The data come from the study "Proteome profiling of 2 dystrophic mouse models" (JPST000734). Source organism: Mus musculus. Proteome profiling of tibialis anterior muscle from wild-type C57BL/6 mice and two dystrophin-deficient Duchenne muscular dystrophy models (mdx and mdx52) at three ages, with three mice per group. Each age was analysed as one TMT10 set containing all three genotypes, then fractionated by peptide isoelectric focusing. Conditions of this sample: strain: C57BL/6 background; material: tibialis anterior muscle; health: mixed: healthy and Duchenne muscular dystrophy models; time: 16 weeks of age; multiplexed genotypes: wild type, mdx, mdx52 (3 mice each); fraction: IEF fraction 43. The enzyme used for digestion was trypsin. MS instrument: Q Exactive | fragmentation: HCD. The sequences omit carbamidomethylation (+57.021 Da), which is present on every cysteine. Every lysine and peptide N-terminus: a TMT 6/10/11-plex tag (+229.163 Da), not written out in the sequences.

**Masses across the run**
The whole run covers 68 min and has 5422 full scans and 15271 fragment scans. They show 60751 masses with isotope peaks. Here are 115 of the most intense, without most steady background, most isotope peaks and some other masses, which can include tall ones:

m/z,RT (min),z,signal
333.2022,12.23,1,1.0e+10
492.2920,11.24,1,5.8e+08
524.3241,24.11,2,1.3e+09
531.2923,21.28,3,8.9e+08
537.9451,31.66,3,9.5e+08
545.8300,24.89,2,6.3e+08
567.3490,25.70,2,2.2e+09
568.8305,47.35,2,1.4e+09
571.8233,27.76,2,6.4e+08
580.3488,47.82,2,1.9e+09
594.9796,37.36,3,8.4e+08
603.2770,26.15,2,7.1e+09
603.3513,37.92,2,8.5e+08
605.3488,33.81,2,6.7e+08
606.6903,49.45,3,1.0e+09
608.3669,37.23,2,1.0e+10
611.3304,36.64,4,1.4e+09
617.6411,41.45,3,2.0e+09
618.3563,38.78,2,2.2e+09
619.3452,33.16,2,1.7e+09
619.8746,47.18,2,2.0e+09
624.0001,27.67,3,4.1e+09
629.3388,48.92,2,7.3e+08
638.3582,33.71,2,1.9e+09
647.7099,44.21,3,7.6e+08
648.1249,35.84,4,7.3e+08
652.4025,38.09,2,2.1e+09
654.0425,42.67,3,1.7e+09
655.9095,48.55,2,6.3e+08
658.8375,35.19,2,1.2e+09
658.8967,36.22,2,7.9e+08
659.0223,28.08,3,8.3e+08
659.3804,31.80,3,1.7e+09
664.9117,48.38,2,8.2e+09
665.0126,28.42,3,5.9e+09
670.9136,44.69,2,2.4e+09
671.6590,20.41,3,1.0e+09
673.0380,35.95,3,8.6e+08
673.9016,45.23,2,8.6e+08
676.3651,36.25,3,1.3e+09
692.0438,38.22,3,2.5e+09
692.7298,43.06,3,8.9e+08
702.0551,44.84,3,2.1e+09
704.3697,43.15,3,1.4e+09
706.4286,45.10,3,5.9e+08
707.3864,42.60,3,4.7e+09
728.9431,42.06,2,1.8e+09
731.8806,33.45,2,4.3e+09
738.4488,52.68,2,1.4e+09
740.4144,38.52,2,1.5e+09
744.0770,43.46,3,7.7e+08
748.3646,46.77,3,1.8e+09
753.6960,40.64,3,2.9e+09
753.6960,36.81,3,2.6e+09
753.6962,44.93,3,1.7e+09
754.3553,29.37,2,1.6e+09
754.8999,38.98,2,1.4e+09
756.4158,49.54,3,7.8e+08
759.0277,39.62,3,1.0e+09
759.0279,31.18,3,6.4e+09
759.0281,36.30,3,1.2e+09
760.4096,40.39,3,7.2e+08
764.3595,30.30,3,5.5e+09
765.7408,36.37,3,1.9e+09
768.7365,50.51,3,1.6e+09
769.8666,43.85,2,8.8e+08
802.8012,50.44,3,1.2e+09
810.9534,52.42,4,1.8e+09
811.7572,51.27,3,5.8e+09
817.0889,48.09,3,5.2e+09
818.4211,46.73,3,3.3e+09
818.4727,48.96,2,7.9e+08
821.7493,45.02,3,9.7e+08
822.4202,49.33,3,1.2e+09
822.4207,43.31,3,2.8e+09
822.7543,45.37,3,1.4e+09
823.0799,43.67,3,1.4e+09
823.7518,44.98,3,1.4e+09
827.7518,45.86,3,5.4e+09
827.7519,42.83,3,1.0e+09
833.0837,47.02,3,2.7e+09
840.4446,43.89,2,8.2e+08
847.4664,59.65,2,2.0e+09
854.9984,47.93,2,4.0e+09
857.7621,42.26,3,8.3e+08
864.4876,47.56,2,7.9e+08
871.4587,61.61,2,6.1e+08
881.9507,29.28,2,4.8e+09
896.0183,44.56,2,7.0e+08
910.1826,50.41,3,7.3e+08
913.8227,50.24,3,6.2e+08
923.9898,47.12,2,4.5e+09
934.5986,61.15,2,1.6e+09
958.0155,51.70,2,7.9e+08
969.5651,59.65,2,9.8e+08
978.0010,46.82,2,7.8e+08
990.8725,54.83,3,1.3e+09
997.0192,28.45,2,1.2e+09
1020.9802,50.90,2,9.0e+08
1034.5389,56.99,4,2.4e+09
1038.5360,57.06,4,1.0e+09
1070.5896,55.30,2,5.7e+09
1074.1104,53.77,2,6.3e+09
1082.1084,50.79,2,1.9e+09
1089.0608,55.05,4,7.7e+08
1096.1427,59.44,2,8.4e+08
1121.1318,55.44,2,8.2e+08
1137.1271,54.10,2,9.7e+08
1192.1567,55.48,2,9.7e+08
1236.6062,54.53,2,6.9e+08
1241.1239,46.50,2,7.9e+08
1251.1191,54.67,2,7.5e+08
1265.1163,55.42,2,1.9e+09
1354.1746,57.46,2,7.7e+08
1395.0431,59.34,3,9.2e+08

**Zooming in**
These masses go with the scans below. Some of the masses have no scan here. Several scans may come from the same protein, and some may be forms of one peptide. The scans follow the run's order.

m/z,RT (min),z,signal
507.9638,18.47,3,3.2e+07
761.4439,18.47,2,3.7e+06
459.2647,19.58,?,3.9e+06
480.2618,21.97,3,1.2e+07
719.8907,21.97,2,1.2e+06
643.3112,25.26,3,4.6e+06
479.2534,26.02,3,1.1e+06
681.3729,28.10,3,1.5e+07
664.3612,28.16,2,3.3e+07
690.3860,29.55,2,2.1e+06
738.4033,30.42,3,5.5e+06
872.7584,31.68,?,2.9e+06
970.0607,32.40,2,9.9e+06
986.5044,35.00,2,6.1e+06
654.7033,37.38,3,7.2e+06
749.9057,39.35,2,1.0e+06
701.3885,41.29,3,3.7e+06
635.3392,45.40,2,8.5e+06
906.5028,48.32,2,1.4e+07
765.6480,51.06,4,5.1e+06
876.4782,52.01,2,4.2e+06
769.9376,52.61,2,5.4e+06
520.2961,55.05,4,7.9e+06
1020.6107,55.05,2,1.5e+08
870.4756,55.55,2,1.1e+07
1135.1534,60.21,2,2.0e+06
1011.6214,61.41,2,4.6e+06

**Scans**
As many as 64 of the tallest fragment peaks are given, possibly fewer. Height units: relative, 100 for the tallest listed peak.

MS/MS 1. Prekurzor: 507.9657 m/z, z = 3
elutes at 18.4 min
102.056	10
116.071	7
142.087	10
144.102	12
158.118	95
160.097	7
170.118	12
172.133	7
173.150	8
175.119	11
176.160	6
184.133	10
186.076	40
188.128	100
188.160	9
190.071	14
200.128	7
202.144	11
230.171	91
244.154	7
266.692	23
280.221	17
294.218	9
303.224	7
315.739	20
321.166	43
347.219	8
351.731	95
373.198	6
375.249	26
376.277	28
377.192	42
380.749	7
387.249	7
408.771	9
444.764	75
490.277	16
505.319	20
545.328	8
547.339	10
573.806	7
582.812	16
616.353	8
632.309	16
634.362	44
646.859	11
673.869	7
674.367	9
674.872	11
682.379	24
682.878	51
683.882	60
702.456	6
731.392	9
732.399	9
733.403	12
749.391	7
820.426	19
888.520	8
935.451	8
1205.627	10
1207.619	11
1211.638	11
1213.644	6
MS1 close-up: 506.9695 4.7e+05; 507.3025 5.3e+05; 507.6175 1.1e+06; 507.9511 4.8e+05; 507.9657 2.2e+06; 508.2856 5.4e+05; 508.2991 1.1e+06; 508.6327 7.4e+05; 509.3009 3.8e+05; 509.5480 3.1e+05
Possible sequences:
1. KDADEEK (0.99)
Explained peaks: immonium E 102.06 | whole tag 230.17 | y2-H2O++ 244.15 | b1++ 294.22 | b2++ 351.73 | y1+ 376.28 | b3++ 387.25 | b4++ 444.76 | y2+ 505.32 | b6++ 573.81 | y3-H2O+ 616.35 | y3+ 634.36 | b2+ 702.46 | y4+ 749.39 | y5+ 820.43 | b4+ 888.52 | y6+ 935.45

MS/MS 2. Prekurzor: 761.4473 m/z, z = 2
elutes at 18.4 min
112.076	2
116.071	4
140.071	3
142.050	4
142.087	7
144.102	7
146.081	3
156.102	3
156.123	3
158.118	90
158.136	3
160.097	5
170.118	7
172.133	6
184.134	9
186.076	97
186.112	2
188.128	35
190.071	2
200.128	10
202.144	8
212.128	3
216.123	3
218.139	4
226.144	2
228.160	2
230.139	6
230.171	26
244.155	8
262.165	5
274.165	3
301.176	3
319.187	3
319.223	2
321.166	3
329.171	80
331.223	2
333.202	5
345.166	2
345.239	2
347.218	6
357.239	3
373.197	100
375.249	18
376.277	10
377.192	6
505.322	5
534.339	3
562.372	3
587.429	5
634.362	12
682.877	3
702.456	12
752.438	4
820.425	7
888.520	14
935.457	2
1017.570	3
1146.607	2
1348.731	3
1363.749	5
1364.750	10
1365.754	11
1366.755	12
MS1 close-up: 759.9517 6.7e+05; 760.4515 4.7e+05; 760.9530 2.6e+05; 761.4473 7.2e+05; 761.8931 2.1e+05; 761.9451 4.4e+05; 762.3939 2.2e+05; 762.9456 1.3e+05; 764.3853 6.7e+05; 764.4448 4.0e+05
The same neutral mass as scan 1, at another charge and at about the same time. The peaks in common include that scan's b2+, b4+, y1+, y2+, y3+, y5+ and y6+.
Possible sequences:
1. KDADEEK (0.90)
Explained peaks: whole tag 230.17 | y1+ 376.28 | y2+ 505.32 | b1+ 587.43 | y3+ 634.36 | b2+ 702.46 | precursor-H2O++ 752.44 | y5+ 820.43 | b4+ 888.52 | y6+ 935.46 | b5+ 1017.57 | b6+ 1146.61

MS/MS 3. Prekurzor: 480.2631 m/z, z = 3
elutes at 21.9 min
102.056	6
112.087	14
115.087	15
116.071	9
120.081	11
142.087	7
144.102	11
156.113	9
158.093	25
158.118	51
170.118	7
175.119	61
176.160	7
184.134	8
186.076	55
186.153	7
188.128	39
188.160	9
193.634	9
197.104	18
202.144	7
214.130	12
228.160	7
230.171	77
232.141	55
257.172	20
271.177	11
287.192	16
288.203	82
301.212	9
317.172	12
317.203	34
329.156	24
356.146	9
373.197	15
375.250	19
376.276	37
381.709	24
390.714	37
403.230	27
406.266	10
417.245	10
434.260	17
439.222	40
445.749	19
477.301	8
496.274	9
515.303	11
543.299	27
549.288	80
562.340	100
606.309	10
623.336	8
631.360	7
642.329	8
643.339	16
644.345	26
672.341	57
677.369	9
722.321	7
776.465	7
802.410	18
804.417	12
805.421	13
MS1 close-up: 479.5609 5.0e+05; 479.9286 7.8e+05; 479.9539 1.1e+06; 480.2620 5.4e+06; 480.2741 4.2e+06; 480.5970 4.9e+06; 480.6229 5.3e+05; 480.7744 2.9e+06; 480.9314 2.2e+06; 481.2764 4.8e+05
Possible sequences:
1. GFDGRN(deam)GEK (0.99)
Explained peaks: immonium E 102.06 | immonium R-NH3 112.09 | immonium F 120.08 | whole tag 230.17 | b1+ 287.19 | internal DGR 329.16 | b5-NH3++ 373.20 | y1+ 376.28 | b5++ 381.71 | a2+ 406.27 | b2+ 434.26 | b6++ 439.22 | y6++ 445.75 | b3+ 549.29 | y3+ 562.34 | b4+ 606.31 | y4+ 677.37

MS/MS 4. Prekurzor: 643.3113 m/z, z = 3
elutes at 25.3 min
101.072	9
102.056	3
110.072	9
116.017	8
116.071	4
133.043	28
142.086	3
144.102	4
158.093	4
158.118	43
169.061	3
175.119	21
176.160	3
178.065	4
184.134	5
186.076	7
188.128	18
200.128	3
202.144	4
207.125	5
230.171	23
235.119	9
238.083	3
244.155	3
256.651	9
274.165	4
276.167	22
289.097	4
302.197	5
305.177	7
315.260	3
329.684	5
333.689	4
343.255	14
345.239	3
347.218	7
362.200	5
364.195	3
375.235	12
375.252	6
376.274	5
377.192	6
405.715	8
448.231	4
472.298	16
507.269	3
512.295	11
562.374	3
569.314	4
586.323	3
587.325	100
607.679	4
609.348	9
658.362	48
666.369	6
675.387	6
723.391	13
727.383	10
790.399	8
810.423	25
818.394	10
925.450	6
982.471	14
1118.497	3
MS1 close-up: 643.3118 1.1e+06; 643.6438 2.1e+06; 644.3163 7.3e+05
Possible sequences:
1. LEDACQGDSGGPHVTR (0.99)
Explained peaks: immonium Q 101.07 | immonium E 102.06 | immonium H 110.07 | immonium C(cam) 133.04 | y1-NH3+ 158.09 | y1+ 175.12 | internal PH-CO 207.13 | whole tag 230.17 | internal PH 235.12 | y4++ 256.65 | y2+ 276.17 | internal CQ 289.10 | y5++ 305.18 | a1+ 315.26 | y6++ 333.69 | b1+ 343.26 | y7++ 362.20 | y3+ 375.24 | y8++ 405.72 | b2+ 472.30 | y4+ 512.30 | b3-H2O+ 569.31 | b3+ 587.33 | y5+ 609.35 | b4+ 658.36 | y6+ 666.37 | y7+ 723.39 | a5+ 790.40 | y8+ 810.42 | b5+ 818.39 | y9+ 925.45 | y10+ 982.47 | b8+ 1118.50

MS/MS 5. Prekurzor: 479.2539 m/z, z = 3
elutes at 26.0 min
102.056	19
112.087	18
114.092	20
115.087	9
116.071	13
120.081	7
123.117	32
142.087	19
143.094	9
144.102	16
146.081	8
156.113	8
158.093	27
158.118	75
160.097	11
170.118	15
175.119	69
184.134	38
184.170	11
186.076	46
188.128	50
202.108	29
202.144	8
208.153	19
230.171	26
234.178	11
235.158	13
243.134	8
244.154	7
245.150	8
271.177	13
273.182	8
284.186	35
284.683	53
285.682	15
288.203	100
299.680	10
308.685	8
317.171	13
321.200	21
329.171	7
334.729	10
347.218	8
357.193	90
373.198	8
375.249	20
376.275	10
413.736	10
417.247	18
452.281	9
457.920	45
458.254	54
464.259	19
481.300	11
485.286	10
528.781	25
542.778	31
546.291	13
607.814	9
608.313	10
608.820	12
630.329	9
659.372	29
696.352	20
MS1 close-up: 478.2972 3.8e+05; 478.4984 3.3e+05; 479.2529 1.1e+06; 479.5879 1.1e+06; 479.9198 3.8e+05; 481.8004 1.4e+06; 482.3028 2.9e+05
Possible sequences:
1. M(ox)REDLEELR (0.99)
Explained peaks: immonium E 102.06 | immonium R-NH3 112.09 | y1-NH3+ 158.09 | y1+ 175.12 | whole tag 230.17 | y2-NH3+ 271.18 | y2+ 288.20 | y3+ 417.25 | precursor-CH4SO+++ 457.92 | precursor-CH4SO+++ isotope 458.25 | y4+ 546.29 | y5+ 659.37

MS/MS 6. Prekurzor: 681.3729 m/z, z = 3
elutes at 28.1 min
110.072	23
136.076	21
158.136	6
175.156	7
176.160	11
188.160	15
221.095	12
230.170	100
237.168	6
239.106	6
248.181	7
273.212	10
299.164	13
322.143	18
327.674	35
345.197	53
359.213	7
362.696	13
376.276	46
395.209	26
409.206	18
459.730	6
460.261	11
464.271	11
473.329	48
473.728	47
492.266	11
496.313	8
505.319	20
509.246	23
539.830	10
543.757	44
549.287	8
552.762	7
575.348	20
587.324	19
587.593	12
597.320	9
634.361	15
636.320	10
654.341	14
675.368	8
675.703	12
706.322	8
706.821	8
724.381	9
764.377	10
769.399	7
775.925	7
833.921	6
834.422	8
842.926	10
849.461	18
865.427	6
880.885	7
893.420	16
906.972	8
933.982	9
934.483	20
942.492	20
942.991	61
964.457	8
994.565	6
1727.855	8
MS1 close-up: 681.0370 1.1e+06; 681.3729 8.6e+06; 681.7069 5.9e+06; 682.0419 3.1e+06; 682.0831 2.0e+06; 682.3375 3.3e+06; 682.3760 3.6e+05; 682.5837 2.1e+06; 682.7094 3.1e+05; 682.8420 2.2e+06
Possible sequences:
1. DFGSQEASKEEK (0.99)
Explained peaks: whole tag 230.17 | b1+ 345.20 | y1+ 376.28 | a2+ 464.27 | b2+ 492.27 | y4++ 496.31 | y2+ 505.32 | y5++ 539.83 | b3+ 549.29 | y6++ 575.35 | y3+ 634.36 | b4+ 636.32 | precursor-H2O+++ 675.37 | precursor-NH3+++ 675.70 | b5+ 764.38 | b10++ 769.40 | y10++ 775.93 | b11++ 833.92 | b11++ isotope 834.42 | y11++ 849.46 | a6+ 865.43 | b6+ 893.42 | b7+ 964.46

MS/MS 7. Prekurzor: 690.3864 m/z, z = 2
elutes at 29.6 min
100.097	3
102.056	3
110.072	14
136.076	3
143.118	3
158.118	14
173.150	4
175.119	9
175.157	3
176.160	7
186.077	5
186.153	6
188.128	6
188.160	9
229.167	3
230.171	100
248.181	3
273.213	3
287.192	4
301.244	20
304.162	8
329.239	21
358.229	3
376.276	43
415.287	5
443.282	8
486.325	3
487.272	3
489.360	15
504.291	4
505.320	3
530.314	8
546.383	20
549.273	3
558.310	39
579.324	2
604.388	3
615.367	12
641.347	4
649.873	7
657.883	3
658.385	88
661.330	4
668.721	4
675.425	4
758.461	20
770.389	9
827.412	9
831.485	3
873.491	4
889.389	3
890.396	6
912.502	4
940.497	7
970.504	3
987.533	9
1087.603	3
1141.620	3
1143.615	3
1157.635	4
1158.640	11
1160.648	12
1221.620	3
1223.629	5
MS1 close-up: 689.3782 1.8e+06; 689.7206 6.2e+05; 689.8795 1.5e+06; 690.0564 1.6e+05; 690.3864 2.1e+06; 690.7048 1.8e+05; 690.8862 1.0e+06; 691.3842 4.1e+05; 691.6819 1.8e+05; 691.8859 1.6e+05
Possible sequences:
1. VNDM(ox)EGIK (0.99)
Explained peaks: immonium E 102.06 | whole tag 230.17 | a1+ 301.24 | b1+ 329.24 | y1+ 376.28 | a2+ 415.29 | b2+ 443.28 | y2+ 489.36 | a3+ 530.31 | y3+ 546.38 | b3+ 558.31 | b4-CH4SO+ 641.35 | precursor-CH4SO++ 658.39 | y4+ 675.43 | y5-CH4SO+ 758.46 | b5-CH4SO+ 770.39 | b6-CH4SO+ 827.41 | y6-CH4SO+ 873.49 | b7-CH4SO+ 940.50 | y7-CH4SO+ 987.53

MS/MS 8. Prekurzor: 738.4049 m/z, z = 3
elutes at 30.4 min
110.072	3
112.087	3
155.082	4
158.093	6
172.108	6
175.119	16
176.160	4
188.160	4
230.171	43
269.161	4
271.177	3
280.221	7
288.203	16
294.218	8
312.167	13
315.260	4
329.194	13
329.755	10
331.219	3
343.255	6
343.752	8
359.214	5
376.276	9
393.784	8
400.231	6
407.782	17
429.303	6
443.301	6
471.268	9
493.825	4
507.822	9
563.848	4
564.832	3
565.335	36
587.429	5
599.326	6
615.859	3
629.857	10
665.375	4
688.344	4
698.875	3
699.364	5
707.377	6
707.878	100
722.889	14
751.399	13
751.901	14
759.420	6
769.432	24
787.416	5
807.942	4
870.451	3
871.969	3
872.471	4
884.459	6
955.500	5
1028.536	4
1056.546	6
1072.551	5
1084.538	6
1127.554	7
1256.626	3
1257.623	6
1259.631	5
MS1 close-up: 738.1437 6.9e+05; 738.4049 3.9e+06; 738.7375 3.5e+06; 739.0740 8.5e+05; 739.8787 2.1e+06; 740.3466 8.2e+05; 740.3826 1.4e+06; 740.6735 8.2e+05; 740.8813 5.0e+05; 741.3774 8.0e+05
Possible sequences:
1. KVQAEDEAN(deam)GLQAAPGR (0.99)
Explained peaks: immonium R-NH3 112.09 | internal PG 155.08 | y1-NH3+ 158.09 | y1+ 175.12 | whole tag 230.17 | b1++ 294.22 | y3-NH3+ 312.17 | y3+ 329.19 | b2++ 343.75 | y4+ 400.23 | b3++ 407.78 | b4++ 443.30 | y5+ 471.27 | b5++ 507.82 | b6++ 565.34 | b1+ 587.43 | y6+ 599.33 | b7++ 629.86 | b8++ 665.38 | b9++ 722.89 | b10++ 751.40 | b10++ isotope 751.90 | y8+ 769.43 | b11++ 807.94 | b12++ 871.97 | b12++ isotope 872.47 | y9+ 884.46 | y10+ 955.50 | y11+ 1084.54

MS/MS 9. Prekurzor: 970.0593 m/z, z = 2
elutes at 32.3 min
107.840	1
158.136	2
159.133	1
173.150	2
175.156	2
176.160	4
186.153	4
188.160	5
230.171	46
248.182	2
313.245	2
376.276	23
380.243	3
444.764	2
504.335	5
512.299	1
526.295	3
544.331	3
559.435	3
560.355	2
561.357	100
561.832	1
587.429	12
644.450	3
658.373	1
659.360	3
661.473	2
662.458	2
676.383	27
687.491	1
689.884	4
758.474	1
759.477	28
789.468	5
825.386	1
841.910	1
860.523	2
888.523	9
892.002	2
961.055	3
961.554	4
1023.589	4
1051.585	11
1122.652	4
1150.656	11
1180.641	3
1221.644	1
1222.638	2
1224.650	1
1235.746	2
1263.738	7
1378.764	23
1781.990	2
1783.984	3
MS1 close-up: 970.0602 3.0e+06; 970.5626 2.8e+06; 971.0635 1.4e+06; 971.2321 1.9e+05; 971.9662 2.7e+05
Possible sequences: no reliable match

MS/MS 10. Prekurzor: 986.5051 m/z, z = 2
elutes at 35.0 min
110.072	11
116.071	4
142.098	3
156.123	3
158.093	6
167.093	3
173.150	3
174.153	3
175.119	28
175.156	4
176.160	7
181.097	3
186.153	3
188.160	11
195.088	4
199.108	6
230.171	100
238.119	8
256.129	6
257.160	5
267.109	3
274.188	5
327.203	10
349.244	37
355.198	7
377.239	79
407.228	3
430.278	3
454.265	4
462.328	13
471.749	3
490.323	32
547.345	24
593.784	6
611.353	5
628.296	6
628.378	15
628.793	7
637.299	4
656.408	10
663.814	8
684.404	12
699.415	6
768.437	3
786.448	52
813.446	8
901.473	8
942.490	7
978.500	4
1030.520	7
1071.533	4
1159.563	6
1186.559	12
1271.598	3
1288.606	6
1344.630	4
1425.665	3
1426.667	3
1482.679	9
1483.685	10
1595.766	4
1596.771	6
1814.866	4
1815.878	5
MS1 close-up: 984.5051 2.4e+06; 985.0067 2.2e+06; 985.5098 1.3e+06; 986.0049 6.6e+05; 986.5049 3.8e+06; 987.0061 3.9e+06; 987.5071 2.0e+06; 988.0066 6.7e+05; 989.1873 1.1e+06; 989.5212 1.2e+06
Possible sequences:
1. FIGHEEEDSAPTGVVR (0.99)
Explained peaks: immonium H 110.07 | y1-NH3+ 158.09 | internal GH-CO 167.09 | y1+ 175.12 | internal PT-H2O 181.10 | internal GH 195.09 | internal PT 199.11 | whole tag 230.17 | internal SAP-H2O 238.12 | internal SAP 256.13 | y2-NH3+ 257.16 | internal HE 267.11 | y2+ 274.19 | a1+ 349.24 | internal PTGV 355.20 | b1+ 377.24 | y4+ 430.28 | internal PTGVV 454.27 | a2+ 462.33 | b2+ 490.32 | b3+ 547.35 | b8++ 593.78 | y6-NH3+ 611.35 | b9-H2O++ 628.30 | y6+ 628.38 | b9-H2O++ isotope 628.79 | b9++ 637.30 | a4+ 656.41 | b10-H2O++ 663.81 | b4+ 684.40 | y7+ 699.42 | y8-H2O+ 768.44 | y8+ 786.45 | b5+ 813.45 | y9+ 901.47 | b6+ 942.49 | y10+ 1030.52 | b7+ 1071.53 | y11+ 1159.56 | b8+ 1186.56 | y12+ 1288.61 | b10+ 1344.63 | y13+ 1425.67 | y13+ isotope 1426.67 | y14+ 1482.68 | y14+ isotope 1483.69 | y15+ 1595.77 | y15+ isotope 1596.77

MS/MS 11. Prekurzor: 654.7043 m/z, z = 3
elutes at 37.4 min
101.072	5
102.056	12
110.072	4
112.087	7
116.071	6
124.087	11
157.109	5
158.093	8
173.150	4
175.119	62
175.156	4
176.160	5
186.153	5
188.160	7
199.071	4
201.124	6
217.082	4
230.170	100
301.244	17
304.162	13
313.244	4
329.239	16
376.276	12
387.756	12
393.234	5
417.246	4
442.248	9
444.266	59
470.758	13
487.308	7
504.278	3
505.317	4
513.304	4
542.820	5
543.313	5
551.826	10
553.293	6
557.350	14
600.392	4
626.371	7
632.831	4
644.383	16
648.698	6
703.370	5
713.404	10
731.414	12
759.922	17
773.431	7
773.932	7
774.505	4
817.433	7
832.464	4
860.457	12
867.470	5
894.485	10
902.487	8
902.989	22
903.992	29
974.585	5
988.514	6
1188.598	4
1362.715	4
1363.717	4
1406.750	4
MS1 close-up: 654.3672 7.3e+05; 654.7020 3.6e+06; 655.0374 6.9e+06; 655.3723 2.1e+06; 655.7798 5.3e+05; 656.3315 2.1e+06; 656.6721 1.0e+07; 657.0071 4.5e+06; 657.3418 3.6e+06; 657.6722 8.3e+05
Possible sequences:
1. VDLSSEQAEKLER (0.99)
Explained peaks: immonium Q 101.07 | immonium E 102.06 | immonium R-NH3 112.09 | y1-H2O+ 157.11 | y1-NH3+ 158.09 | y1+ 175.12 | internal SE-H2O 199.07 | internal LS 201.12 | internal SE 217.08 | whole tag 230.17 | a1+ 301.24 | y2+ 304.16 | b1+ 329.24 | y4++ 387.76 | y3+ 417.25 | b2+ 444.27 | internal EK 487.31 | y7-H2O++ 542.82 | y7-NH3++ 543.31 | y7++ 551.83 | b3+ 557.35 | internal EKL 600.39 | b4-H2O+ 626.37 | b4+ 644.38 | precursor-H2O+++ 648.70 | b5-H2O+ 713.40 | b5+ 731.41 | y11++ 759.92 | b10++ 773.43 | b10++ isotope 773.93 | y4+ 774.51 | y12++ 817.43 | a6+ 832.46 | b6+ 860.46 | y6+ 974.59 | b7+ 988.51 | b9+ 1188.60

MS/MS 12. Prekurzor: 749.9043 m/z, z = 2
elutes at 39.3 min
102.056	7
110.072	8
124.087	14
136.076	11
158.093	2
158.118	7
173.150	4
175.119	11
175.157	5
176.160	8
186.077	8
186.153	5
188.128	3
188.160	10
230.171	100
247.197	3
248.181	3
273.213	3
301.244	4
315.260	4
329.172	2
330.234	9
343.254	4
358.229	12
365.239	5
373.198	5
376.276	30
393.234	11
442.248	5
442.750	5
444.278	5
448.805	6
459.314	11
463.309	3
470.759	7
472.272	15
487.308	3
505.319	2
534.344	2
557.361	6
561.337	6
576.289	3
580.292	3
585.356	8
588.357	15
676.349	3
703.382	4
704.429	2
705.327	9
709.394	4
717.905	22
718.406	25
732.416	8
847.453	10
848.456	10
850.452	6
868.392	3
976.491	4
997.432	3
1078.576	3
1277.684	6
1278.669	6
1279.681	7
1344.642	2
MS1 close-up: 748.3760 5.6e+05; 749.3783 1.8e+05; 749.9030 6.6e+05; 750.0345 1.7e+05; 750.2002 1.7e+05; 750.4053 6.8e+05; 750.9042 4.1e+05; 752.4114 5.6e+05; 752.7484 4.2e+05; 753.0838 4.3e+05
Possible sequences:
1. QNIFDEM(ox)K (0.99)
Explained peaks: immonium E 102.06 | whole tag 230.17 | a1+ 330.23 | b1+ 358.23 | y1+ 376.28 | a2+ 444.28 | y2-CH4SO+ 459.31 | b2+ 472.27 | a3+ 557.36 | b3+ 585.36 | y3-CH4SO+ 588.36 | y4-CH4SO+ 703.38 | precursor-CH4SO++ 717.91 | precursor-CH4SO++ isotope 718.41 | b5+ 847.45 | b5+ isotope 848.46 | y5-CH4SO+ 850.45 | b6+ 976.49

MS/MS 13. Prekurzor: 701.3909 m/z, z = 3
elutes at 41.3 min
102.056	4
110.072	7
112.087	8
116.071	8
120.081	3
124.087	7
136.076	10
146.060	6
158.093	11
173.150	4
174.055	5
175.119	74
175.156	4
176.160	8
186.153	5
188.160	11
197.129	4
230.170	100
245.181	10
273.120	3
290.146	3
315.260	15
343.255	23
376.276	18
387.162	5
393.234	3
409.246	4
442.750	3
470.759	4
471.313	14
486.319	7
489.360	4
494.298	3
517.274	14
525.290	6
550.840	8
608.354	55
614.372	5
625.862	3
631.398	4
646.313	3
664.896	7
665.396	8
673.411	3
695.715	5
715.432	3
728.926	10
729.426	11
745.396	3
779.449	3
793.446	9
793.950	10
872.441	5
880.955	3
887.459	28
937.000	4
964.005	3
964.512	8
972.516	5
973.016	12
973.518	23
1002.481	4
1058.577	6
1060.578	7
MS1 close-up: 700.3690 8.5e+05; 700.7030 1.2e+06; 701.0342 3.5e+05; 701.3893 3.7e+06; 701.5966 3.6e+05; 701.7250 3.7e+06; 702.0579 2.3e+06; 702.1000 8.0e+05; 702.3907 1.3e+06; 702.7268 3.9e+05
Possible sequences:
1. LQE(me)KEDLQELNDR (0.90)
Explained peaks: immonium E 102.06 | immonium R-NH3 112.09 | y1-NH3+ 158.09 | y1+ 175.12 | whole tag 230.17 | y2-NH3+ 273.12 | y2+ 290.15 | a1+ 315.26 | b1+ 343.26 | y3-NH3+ 387.16 | b2+ 471.31 | b4++ 486.32 | y4+ 517.27 | b5++ 550.84 | b6++ 608.35 | b3+ 614.37 | y5+ 646.31 | b7++ 664.90 | b7++ isotope 665.40 | precursor-NH3+++ 695.72 | b8++ 728.93 | b8++ isotope 729.43 | internal E(me)KED 745.40 | b9++ 793.45 | b9++ isotope 793.95 | y7+ 887.46 | y8+ 1002.48

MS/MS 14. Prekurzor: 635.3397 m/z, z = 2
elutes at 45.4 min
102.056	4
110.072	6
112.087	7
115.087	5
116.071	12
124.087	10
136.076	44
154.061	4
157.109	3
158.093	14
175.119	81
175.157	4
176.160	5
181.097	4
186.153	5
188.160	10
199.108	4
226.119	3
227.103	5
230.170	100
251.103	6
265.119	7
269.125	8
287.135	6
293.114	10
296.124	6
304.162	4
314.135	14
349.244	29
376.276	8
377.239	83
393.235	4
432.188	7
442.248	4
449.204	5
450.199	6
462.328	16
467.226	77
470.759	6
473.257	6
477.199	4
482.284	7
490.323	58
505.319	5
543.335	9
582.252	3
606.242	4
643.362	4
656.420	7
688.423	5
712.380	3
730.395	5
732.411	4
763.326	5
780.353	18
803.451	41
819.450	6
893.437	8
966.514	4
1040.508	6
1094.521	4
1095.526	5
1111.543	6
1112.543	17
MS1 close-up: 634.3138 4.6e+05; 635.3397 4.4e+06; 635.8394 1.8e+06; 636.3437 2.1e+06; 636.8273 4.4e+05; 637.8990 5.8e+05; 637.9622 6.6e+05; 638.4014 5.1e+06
Possible sequences:
1. FLPTDYER (0.99)
Explained peaks: immonium E 102.06 | immonium R-NH3 112.09 | immonium Y 136.08 | y1-H2O+ 157.11 | y1-NH3+ 158.09 | y1+ 175.12 | internal PT-H2O 181.10 | internal PT 199.11 | whole tag 230.17 | internal YE-CO 265.12 | y2-NH3+ 287.14 | internal YE 293.11 | internal PTD-H2O 296.12 | y2+ 304.16 | internal PTD 314.14 | a1+ 349.24 | b1+ 377.24 | y3-NH3+ 450.20 | a2+ 462.33 | y3+ 467.23 | internal PTDY 477.20 | b2+ 490.32 | y4+ 582.25 | internal PTDYE 606.24 | b4+ 688.42 | y6-NH3+ 763.33 | y6+ 780.35 | b5+ 803.45 | y7+ 893.44 | b6+ 966.51

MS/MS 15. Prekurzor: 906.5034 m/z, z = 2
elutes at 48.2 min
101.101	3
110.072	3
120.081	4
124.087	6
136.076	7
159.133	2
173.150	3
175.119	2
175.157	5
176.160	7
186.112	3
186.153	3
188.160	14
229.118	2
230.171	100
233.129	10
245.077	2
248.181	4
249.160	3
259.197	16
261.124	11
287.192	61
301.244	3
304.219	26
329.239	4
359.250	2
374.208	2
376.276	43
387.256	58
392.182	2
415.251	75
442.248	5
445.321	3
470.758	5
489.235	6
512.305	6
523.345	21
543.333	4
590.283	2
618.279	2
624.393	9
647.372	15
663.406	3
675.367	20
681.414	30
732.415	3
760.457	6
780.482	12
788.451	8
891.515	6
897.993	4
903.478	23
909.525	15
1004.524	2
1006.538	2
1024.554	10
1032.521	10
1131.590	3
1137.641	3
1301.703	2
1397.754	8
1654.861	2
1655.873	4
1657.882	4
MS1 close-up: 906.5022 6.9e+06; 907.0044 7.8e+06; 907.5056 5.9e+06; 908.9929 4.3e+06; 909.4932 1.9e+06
Possible sequences:
1. GQPYIDEVGTFK (0.99)
Explained peaks: immonium F 120.08 | immonium Y 136.08 | internal ID 229.12 | whole tag 230.17 | internal PY-CO 233.13 | internal DE 245.08 | a1+ 259.20 | internal PY 261.12 | b1+ 287.19 | y1-NH3+ 359.25 | internal PYI 374.21 | y1+ 376.28 | a2+ 387.26 | internal YID 392.18 | b2+ 415.25 | internal PYID 489.24 | b3+ 512.31 | y2+ 523.35 | internal PYIDE 618.28 | y3+ 624.39 | a4+ 647.37 | y4-H2O+ 663.41 | b4+ 675.37 | y4+ 681.41 | a5+ 760.46 | y5+ 780.48 | b5+ 788.45 | y6-H2O+ 891.52 | precursor-NH3++ 897.99 | b6+ 903.48 | y6+ 909.53 | a7+ 1004.52 | y7-H2O+ 1006.54 | y7+ 1024.55 | b7+ 1032.52 | b8+ 1131.59 | y8+ 1137.64 | y10+ 1397.75

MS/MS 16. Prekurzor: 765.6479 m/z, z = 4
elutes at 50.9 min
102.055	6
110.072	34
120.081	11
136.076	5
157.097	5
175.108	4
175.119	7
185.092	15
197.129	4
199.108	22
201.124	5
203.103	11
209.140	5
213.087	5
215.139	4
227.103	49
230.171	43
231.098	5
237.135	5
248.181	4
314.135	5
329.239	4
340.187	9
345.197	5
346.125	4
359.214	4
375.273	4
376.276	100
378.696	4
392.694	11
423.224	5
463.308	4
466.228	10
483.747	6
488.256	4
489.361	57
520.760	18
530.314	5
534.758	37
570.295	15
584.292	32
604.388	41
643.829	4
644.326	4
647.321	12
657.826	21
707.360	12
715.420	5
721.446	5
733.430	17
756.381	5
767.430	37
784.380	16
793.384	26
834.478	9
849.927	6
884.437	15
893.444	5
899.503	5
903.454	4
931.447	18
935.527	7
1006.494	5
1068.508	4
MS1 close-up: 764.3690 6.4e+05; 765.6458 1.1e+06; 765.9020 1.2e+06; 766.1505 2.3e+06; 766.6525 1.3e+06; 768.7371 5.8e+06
Possible sequences:
1. DTSNHFHVFVGDLSPEITTEDIK (0.99)
Explained peaks: immonium E 102.06 | immonium H 110.07 | immonium F 120.08 | internal VG 157.10 | internal TT-CO 175.11 | internal SP 185.09 | internal IT-H2O 197.13 | internal PE-CO 199.11 | internal LS 201.12 | internal TT 203.10 | internal HV-CO 209.14 | internal TE-H2O 213.09 | internal IT 215.14 | internal PE 227.10 | whole tag 230.17 | internal TE 231.10 | internal HV 237.14 | internal SPE 314.14 | internal PEI 340.19 | b1+ 345.20 | internal TED 346.13 | y1+ 376.28 | b5++ 392.69 | b6++ 466.23 | y2+ 489.36 | b7++ 534.76 | b8++ 584.29 | y3+ 604.39 | b4+ 647.32 | b9++ 657.83 | b10++ 707.36 | y4-H2O+ 715.42 | y4+ 733.43 | a5+ 756.38 | b5+ 784.38 | b12++ 793.38 | y5+ 834.48 | b13++ 849.93 | b14-H2O++ 884.44 | b14++ 893.44 | a6+ 903.45 | b6+ 931.45 | y6+ 935.53 | b16++ 1006.49 | b7+ 1068.51

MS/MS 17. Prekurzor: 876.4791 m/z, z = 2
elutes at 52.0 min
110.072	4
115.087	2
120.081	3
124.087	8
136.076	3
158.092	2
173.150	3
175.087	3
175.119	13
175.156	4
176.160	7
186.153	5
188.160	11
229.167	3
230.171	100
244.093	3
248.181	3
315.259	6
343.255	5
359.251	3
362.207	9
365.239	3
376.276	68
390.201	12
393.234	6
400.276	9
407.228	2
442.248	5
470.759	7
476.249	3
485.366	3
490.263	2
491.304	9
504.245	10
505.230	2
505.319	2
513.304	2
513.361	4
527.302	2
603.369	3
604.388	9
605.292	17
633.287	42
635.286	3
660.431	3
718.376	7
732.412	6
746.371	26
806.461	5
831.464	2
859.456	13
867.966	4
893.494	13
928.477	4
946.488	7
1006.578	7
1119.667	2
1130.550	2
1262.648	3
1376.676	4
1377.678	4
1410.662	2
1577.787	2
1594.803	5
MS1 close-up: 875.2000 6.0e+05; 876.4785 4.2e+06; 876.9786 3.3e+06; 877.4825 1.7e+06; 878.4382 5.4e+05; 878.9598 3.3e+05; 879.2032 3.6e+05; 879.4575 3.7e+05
Possible sequences:
1. CNEIISW(ox)LDK (0.90)
Explained peaks: whole tag 230.17 | internal NE 244.09 | y1-NH3+ 359.25 | a1+ 362.21 | y1+ 376.28 | b1+ 390.20 | a2+ 476.25 | y2+ 491.30 | b2+ 504.25 | y3+ 604.39 | a3+ 605.29 | b3+ 633.29 | a4+ 718.38 | b4+ 746.37 | y4+ 806.46 | a5+ 831.46 | b5+ 859.46 | precursor-NH3++ 867.97 | y5+ 893.49 | b6-H2O+ 928.48 | b6+ 946.49 | y6+ 1006.58 | y7+ 1119.67 | b7-H2O+ 1130.55 | b9+ 1376.68 | b9+ isotope 1377.68

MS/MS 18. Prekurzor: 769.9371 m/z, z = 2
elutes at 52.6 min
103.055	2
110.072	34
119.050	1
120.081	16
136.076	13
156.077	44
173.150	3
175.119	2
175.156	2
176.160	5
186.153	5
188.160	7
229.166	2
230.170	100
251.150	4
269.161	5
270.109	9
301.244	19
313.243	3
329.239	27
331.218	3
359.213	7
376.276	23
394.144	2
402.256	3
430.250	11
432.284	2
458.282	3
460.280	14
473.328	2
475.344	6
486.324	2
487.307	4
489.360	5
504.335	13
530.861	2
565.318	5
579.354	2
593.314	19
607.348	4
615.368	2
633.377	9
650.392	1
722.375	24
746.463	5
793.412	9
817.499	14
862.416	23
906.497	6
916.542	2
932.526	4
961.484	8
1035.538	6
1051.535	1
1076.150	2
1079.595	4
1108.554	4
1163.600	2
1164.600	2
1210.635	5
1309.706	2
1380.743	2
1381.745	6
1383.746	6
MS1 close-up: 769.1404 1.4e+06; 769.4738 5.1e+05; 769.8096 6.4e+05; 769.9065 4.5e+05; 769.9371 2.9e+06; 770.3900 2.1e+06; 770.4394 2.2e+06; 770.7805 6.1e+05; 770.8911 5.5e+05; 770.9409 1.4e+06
Possible sequences:
1. VMFDALEQK (0.99)
Explained peaks: immonium F 120.08 | whole tag 230.17 | a1+ 301.24 | b1+ 329.24 | y1+ 376.28 | internal MFD 394.14 | a2+ 432.28 | b2+ 460.28 | y2-H2O+ 486.32 | y2-NH3+ 487.31 | y2+ 504.34 | a3+ 579.35 | b3+ 607.35 | y3-H2O+ 615.37 | y3+ 633.38 | b4+ 722.38 | y4+ 746.46 | b5+ 793.41 | y5+ 817.50 | b6+ 906.50 | y6+ 932.53 | b7+ 1035.54 | y7+ 1079.60 | b8+ 1163.60 | b8+ isotope 1164.60 | y8+ 1210.64

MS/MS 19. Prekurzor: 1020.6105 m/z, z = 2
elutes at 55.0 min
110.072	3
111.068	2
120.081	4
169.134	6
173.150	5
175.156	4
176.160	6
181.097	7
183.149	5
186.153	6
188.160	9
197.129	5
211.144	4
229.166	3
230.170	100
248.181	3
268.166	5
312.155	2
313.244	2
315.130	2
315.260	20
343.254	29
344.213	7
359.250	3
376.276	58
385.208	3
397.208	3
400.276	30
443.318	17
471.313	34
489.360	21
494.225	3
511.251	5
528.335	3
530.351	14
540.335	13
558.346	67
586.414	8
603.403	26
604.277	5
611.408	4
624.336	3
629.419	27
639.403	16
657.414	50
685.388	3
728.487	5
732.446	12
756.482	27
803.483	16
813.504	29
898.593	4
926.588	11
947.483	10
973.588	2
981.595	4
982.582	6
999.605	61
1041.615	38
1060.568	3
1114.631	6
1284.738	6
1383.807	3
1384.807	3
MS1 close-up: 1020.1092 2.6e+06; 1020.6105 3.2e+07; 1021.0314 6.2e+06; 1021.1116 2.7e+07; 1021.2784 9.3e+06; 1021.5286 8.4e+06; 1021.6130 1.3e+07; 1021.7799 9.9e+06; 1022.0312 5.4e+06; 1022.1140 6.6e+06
Possible sequences:
1. LGASVVGIDPVAENIK (0.99)
Explained peaks: internal PV-CO 169.13 | internal PV 197.13 | whole tag 230.17 | internal PVA 268.17 | internal DPV 312.16 | internal AEN 315.13 | a1+ 315.26 | b1+ 343.25 | y1-NH3+ 359.25 | y1+ 376.28 | internal VGID 385.21 | internal PVAE 397.21 | b2+ 400.28 | a3+ 443.32 | b3+ 471.31 | y2+ 489.36 | internal PVAEN 511.25 | a4+ 530.35 | b4-H2O+ 540.34 | b4+ 558.35 | y3+ 603.40 | internal PVAENI 624.34 | a5+ 629.42 | b5-H2O+ 639.40 | b5+ 657.41 | a6+ 728.49 | y4+ 732.45 | b6+ 756.48 | y5+ 803.48 | b7+ 813.50 | a8+ 898.59 | b8+ 926.59 | y7-H2O+ 981.60 | y7-NH3+ 982.58 | y7+ 999.61 | b9+ 1041.62 | y8+ 1114.63 | y10+ 1284.74 | y11+ 1383.81 | y11+ isotope 1384.81

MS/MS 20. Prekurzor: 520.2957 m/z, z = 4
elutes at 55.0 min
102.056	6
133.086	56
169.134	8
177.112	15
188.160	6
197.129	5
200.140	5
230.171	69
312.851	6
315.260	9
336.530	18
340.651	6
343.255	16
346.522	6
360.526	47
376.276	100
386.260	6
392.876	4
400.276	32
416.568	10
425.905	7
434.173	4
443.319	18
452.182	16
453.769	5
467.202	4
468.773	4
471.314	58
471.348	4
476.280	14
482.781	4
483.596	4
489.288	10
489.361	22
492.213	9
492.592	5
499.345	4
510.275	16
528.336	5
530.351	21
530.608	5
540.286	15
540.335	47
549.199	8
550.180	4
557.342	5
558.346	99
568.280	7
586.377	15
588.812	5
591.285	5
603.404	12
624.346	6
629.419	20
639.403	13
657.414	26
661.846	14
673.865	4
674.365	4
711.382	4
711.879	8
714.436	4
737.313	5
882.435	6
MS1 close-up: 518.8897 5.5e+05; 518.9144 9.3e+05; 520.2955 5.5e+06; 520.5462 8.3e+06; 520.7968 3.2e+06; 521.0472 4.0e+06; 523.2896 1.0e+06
Compared with scan 19, the neutral mass is about 37.95 Da heavier. The peaks in common include scan 19's b1+, b2+, b3+, b4+, b5+, y1+, y2+ and y3+.
Possible sequences:
1. LGASVVGIDPVAENIK with a calcium ion in place of two protons (+37.947 Da) (unlocalised) (0.90)
Explained peaks: immonium E 102.06 | internal PV-CO 169.13 | internal PV 197.13 | whole tag 230.17 | a1+ 315.26 | b1+ 343.26 | y1+ 376.28 | b2+ 400.28 | a3+ 443.32 | b3+ 471.31 | y2-H2O+ 471.35 | y2+ 489.36 | a4+ 530.35 | b4-H2O+ 540.34 | b4+ 558.35 | y8-NH3++ 568.28 | y3-NH3+ 586.38 | y3+ 603.40 | a5+ 629.42 | b5-H2O+ 639.40 | b5+ 657.41 | y10++ 661.85 | y11++ 711.38 | y4-H2O+ 714.44

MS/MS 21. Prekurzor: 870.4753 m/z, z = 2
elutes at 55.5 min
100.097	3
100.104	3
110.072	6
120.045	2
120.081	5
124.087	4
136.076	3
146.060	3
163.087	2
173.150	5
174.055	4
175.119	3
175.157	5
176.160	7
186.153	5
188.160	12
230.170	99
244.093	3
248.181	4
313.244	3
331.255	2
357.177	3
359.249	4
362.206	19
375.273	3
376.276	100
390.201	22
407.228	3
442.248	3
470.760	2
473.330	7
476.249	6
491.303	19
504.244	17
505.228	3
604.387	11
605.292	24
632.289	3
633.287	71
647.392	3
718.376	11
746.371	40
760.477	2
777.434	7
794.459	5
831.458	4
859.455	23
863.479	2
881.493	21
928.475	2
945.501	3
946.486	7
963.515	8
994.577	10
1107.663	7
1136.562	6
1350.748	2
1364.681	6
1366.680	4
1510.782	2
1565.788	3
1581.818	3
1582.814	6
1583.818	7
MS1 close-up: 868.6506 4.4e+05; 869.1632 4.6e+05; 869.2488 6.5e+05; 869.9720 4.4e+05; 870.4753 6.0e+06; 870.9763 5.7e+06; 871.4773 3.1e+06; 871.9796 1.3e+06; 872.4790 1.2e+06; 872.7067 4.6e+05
Against scan 17, this peptide measures about 12.01 Da lighter. The peaks in common include that scan's b2+, b3+, b4+, b5+, b6+, y1+, y2+ and y3+. Shifted by that mass: that scan's b9+ to 1364.68, y4+ to 794.46, y5+ to 881.49, y6+ to 994.58, y7+ to 1107.66.
Possible sequences:
1. CNEIISW(kyn)LDK (0.90)
Explained peaks: whole tag 230.17 | internal NE 244.09 | internal NEI 357.18 | y1-NH3+ 359.25 | a1+ 362.21 | y1+ 376.28 | b1+ 390.20 | a2+ 476.25 | y2+ 491.30 | b2+ 504.24 | y3+ 604.39 | a3+ 605.29 | b3+ 633.29 | a4+ 718.38 | b4+ 746.37 | y4-NH3+ 777.43 | y4+ 794.46 | a5+ 831.46 | b5+ 859.46 | y5-H2O+ 863.48 | y5+ 881.49 | b6-H2O+ 928.48 | b6+ 946.49 | y6+ 994.58 | y7+ 1107.66 | b7+ 1136.56 | y9+ 1350.75 | b9+ 1364.68

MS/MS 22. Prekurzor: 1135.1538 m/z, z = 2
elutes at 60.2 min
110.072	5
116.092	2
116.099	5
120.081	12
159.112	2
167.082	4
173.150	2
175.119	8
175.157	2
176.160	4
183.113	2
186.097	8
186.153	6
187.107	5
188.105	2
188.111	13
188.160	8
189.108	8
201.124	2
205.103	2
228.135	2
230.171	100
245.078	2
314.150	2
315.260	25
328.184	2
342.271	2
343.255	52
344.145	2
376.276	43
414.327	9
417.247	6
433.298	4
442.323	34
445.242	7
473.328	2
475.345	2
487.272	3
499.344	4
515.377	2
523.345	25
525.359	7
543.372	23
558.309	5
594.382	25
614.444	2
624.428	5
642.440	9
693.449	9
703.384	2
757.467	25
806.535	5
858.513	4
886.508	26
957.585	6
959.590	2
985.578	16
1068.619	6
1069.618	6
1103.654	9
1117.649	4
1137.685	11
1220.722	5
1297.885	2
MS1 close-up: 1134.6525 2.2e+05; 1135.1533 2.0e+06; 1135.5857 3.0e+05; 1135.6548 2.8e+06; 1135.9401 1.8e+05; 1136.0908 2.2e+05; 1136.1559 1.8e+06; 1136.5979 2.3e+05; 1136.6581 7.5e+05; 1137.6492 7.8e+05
Possible sequences:
1. LVTVDEVM(ox)PSFLVAFK (0.99)
Explained peaks: immonium F 120.08 | internal VT-H2O 183.11 | internal VT 201.12 | whole tag 230.17 | internal DE 245.08 | a1+ 315.26 | b1+ 343.26 | internal VDE 344.15 | y1+ 376.28 | a2+ 414.33 | b2+ 442.32 | internal PSFL 445.24 | a3+ 515.38 | y2+ 523.35 | b3-H2O+ 525.36 | b3+ 543.37 | y3+ 594.38 | a4+ 614.44 | b4-H2O+ 624.43 | b4+ 642.44 | y4+ 693.45 | b5+ 757.47 | y5+ 806.54 | a6+ 858.51 | b6+ 886.51 | a7+ 957.59 | b7+ 985.58 | b8-CH4SO+ 1068.62 | b8-CH4SO+ isotope 1069.62 | y8+ 1137.69 | y9-CH4SO+ 1220.72

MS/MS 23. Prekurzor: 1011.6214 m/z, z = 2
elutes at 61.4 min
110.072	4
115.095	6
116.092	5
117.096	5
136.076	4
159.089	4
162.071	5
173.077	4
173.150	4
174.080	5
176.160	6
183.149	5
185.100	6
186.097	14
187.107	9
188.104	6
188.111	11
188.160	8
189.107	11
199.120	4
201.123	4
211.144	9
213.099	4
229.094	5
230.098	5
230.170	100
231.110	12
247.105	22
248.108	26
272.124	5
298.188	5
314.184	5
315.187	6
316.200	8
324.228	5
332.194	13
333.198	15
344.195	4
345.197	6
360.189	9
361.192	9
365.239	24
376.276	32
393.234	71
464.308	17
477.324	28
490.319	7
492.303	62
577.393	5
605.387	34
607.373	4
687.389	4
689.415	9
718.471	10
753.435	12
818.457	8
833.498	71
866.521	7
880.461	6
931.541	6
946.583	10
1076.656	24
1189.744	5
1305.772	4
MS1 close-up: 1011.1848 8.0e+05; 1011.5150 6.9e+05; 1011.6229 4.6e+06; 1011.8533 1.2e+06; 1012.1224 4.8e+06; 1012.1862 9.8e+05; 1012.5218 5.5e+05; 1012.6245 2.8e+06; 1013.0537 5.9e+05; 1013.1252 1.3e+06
Possible sequences:
1. YVILDIPLLFETK (0.99)
Explained peaks: immonium Y 136.08 | internal IP-CO 183.15 | internal IP 211.14 | whole tag 230.17 | internal IPL 324.23 | a1+ 365.24 | y1+ 376.28 | b1+ 393.23 | a2+ 464.31 | y2+ 477.32 | b2+ 492.30 | a3+ 577.39 | b3+ 605.39 | b4+ 718.47 | y4+ 753.44 | b5+ 833.50 | y5+ 866.52 | b6+ 946.58 | y7+ 1076.66 | y8+ 1189.74

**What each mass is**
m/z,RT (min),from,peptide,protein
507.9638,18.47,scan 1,KDADEEK,Clip1
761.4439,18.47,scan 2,KDADEEK,Clip1
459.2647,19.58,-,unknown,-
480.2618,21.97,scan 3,GFDGRN(deam)GEK,Col3a1
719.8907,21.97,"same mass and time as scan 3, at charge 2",GFDGRN(deam)GEK,Col3a1
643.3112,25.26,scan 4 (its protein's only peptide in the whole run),LEDACQGDSGGPHVTR,F10 (rests on one peptide)
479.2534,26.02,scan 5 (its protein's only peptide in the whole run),M(ox)REDLEELR,Cgnl1 (rests on one peptide)
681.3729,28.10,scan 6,DFGSQEASKEEK,Vwa5a
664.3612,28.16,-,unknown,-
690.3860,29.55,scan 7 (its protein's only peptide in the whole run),VNDM(ox)EGIK,Adck5 (rests on one peptide)
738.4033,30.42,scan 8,KVQAEDEAN(deam)GLQAAPGR,Clip1
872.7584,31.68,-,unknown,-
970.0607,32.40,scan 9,unknown,-
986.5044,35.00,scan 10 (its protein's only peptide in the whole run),FIGHEEEDSAPTGVVR,Igtp (rests on one peptide)
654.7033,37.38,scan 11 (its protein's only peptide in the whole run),VDLSSEQAEKLER,Fam98b (rests on one peptide)
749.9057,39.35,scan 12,QNIFDEM(ox)K,Usp47
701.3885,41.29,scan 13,LQE(me)KEDLQELNDR,Lmna
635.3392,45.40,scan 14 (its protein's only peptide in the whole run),FLPTDYER,Fmnl1 (rests on one peptide)
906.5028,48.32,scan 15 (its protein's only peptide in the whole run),GQPYIDEVGTFK,Mpz (rests on one peptide)
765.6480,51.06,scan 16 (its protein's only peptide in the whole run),DTSNHFHVFVGDLSPEITTEDIK,Tial1 (rests on one peptide)
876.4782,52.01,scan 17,CNEIISW(ox)LDK,Hspa8
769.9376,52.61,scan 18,VMFDALEQK,Usp47
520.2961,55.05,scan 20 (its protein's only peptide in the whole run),LGASVVGIDPVAENIK with a calcium ion in place of two protons (+37.947 Da) (unlocalised),Coq3 (rests on one peptide)
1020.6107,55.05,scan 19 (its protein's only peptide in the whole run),LGASVVGIDPVAENIK,Coq3 (rests on one peptide)
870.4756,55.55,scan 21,CNEIISW(kyn)LDK,Hspa8
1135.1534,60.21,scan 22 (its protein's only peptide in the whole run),LVTVDEVM(ox)PSFLVAFK,Lipt2 (rests on one peptide)
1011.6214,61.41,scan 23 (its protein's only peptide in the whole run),YVILDIPLLFETK,Dcakd (rests on one peptide)

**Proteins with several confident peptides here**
- Scans 1, 2 and 8: 2 peptides of CAP-Gly domain-containing linker protein 1 (Clip1, Q922J3). These scans cover residues 127-143 and 1175-1181 of its 1391 residues.
- Scans 12 and 18: 2 peptides of Ubiquitin carboxyl-terminal hydrolase 47 (Usp47, Q8BY87). These scans cover residues 21-28 and 279-287 of its 1376 residues.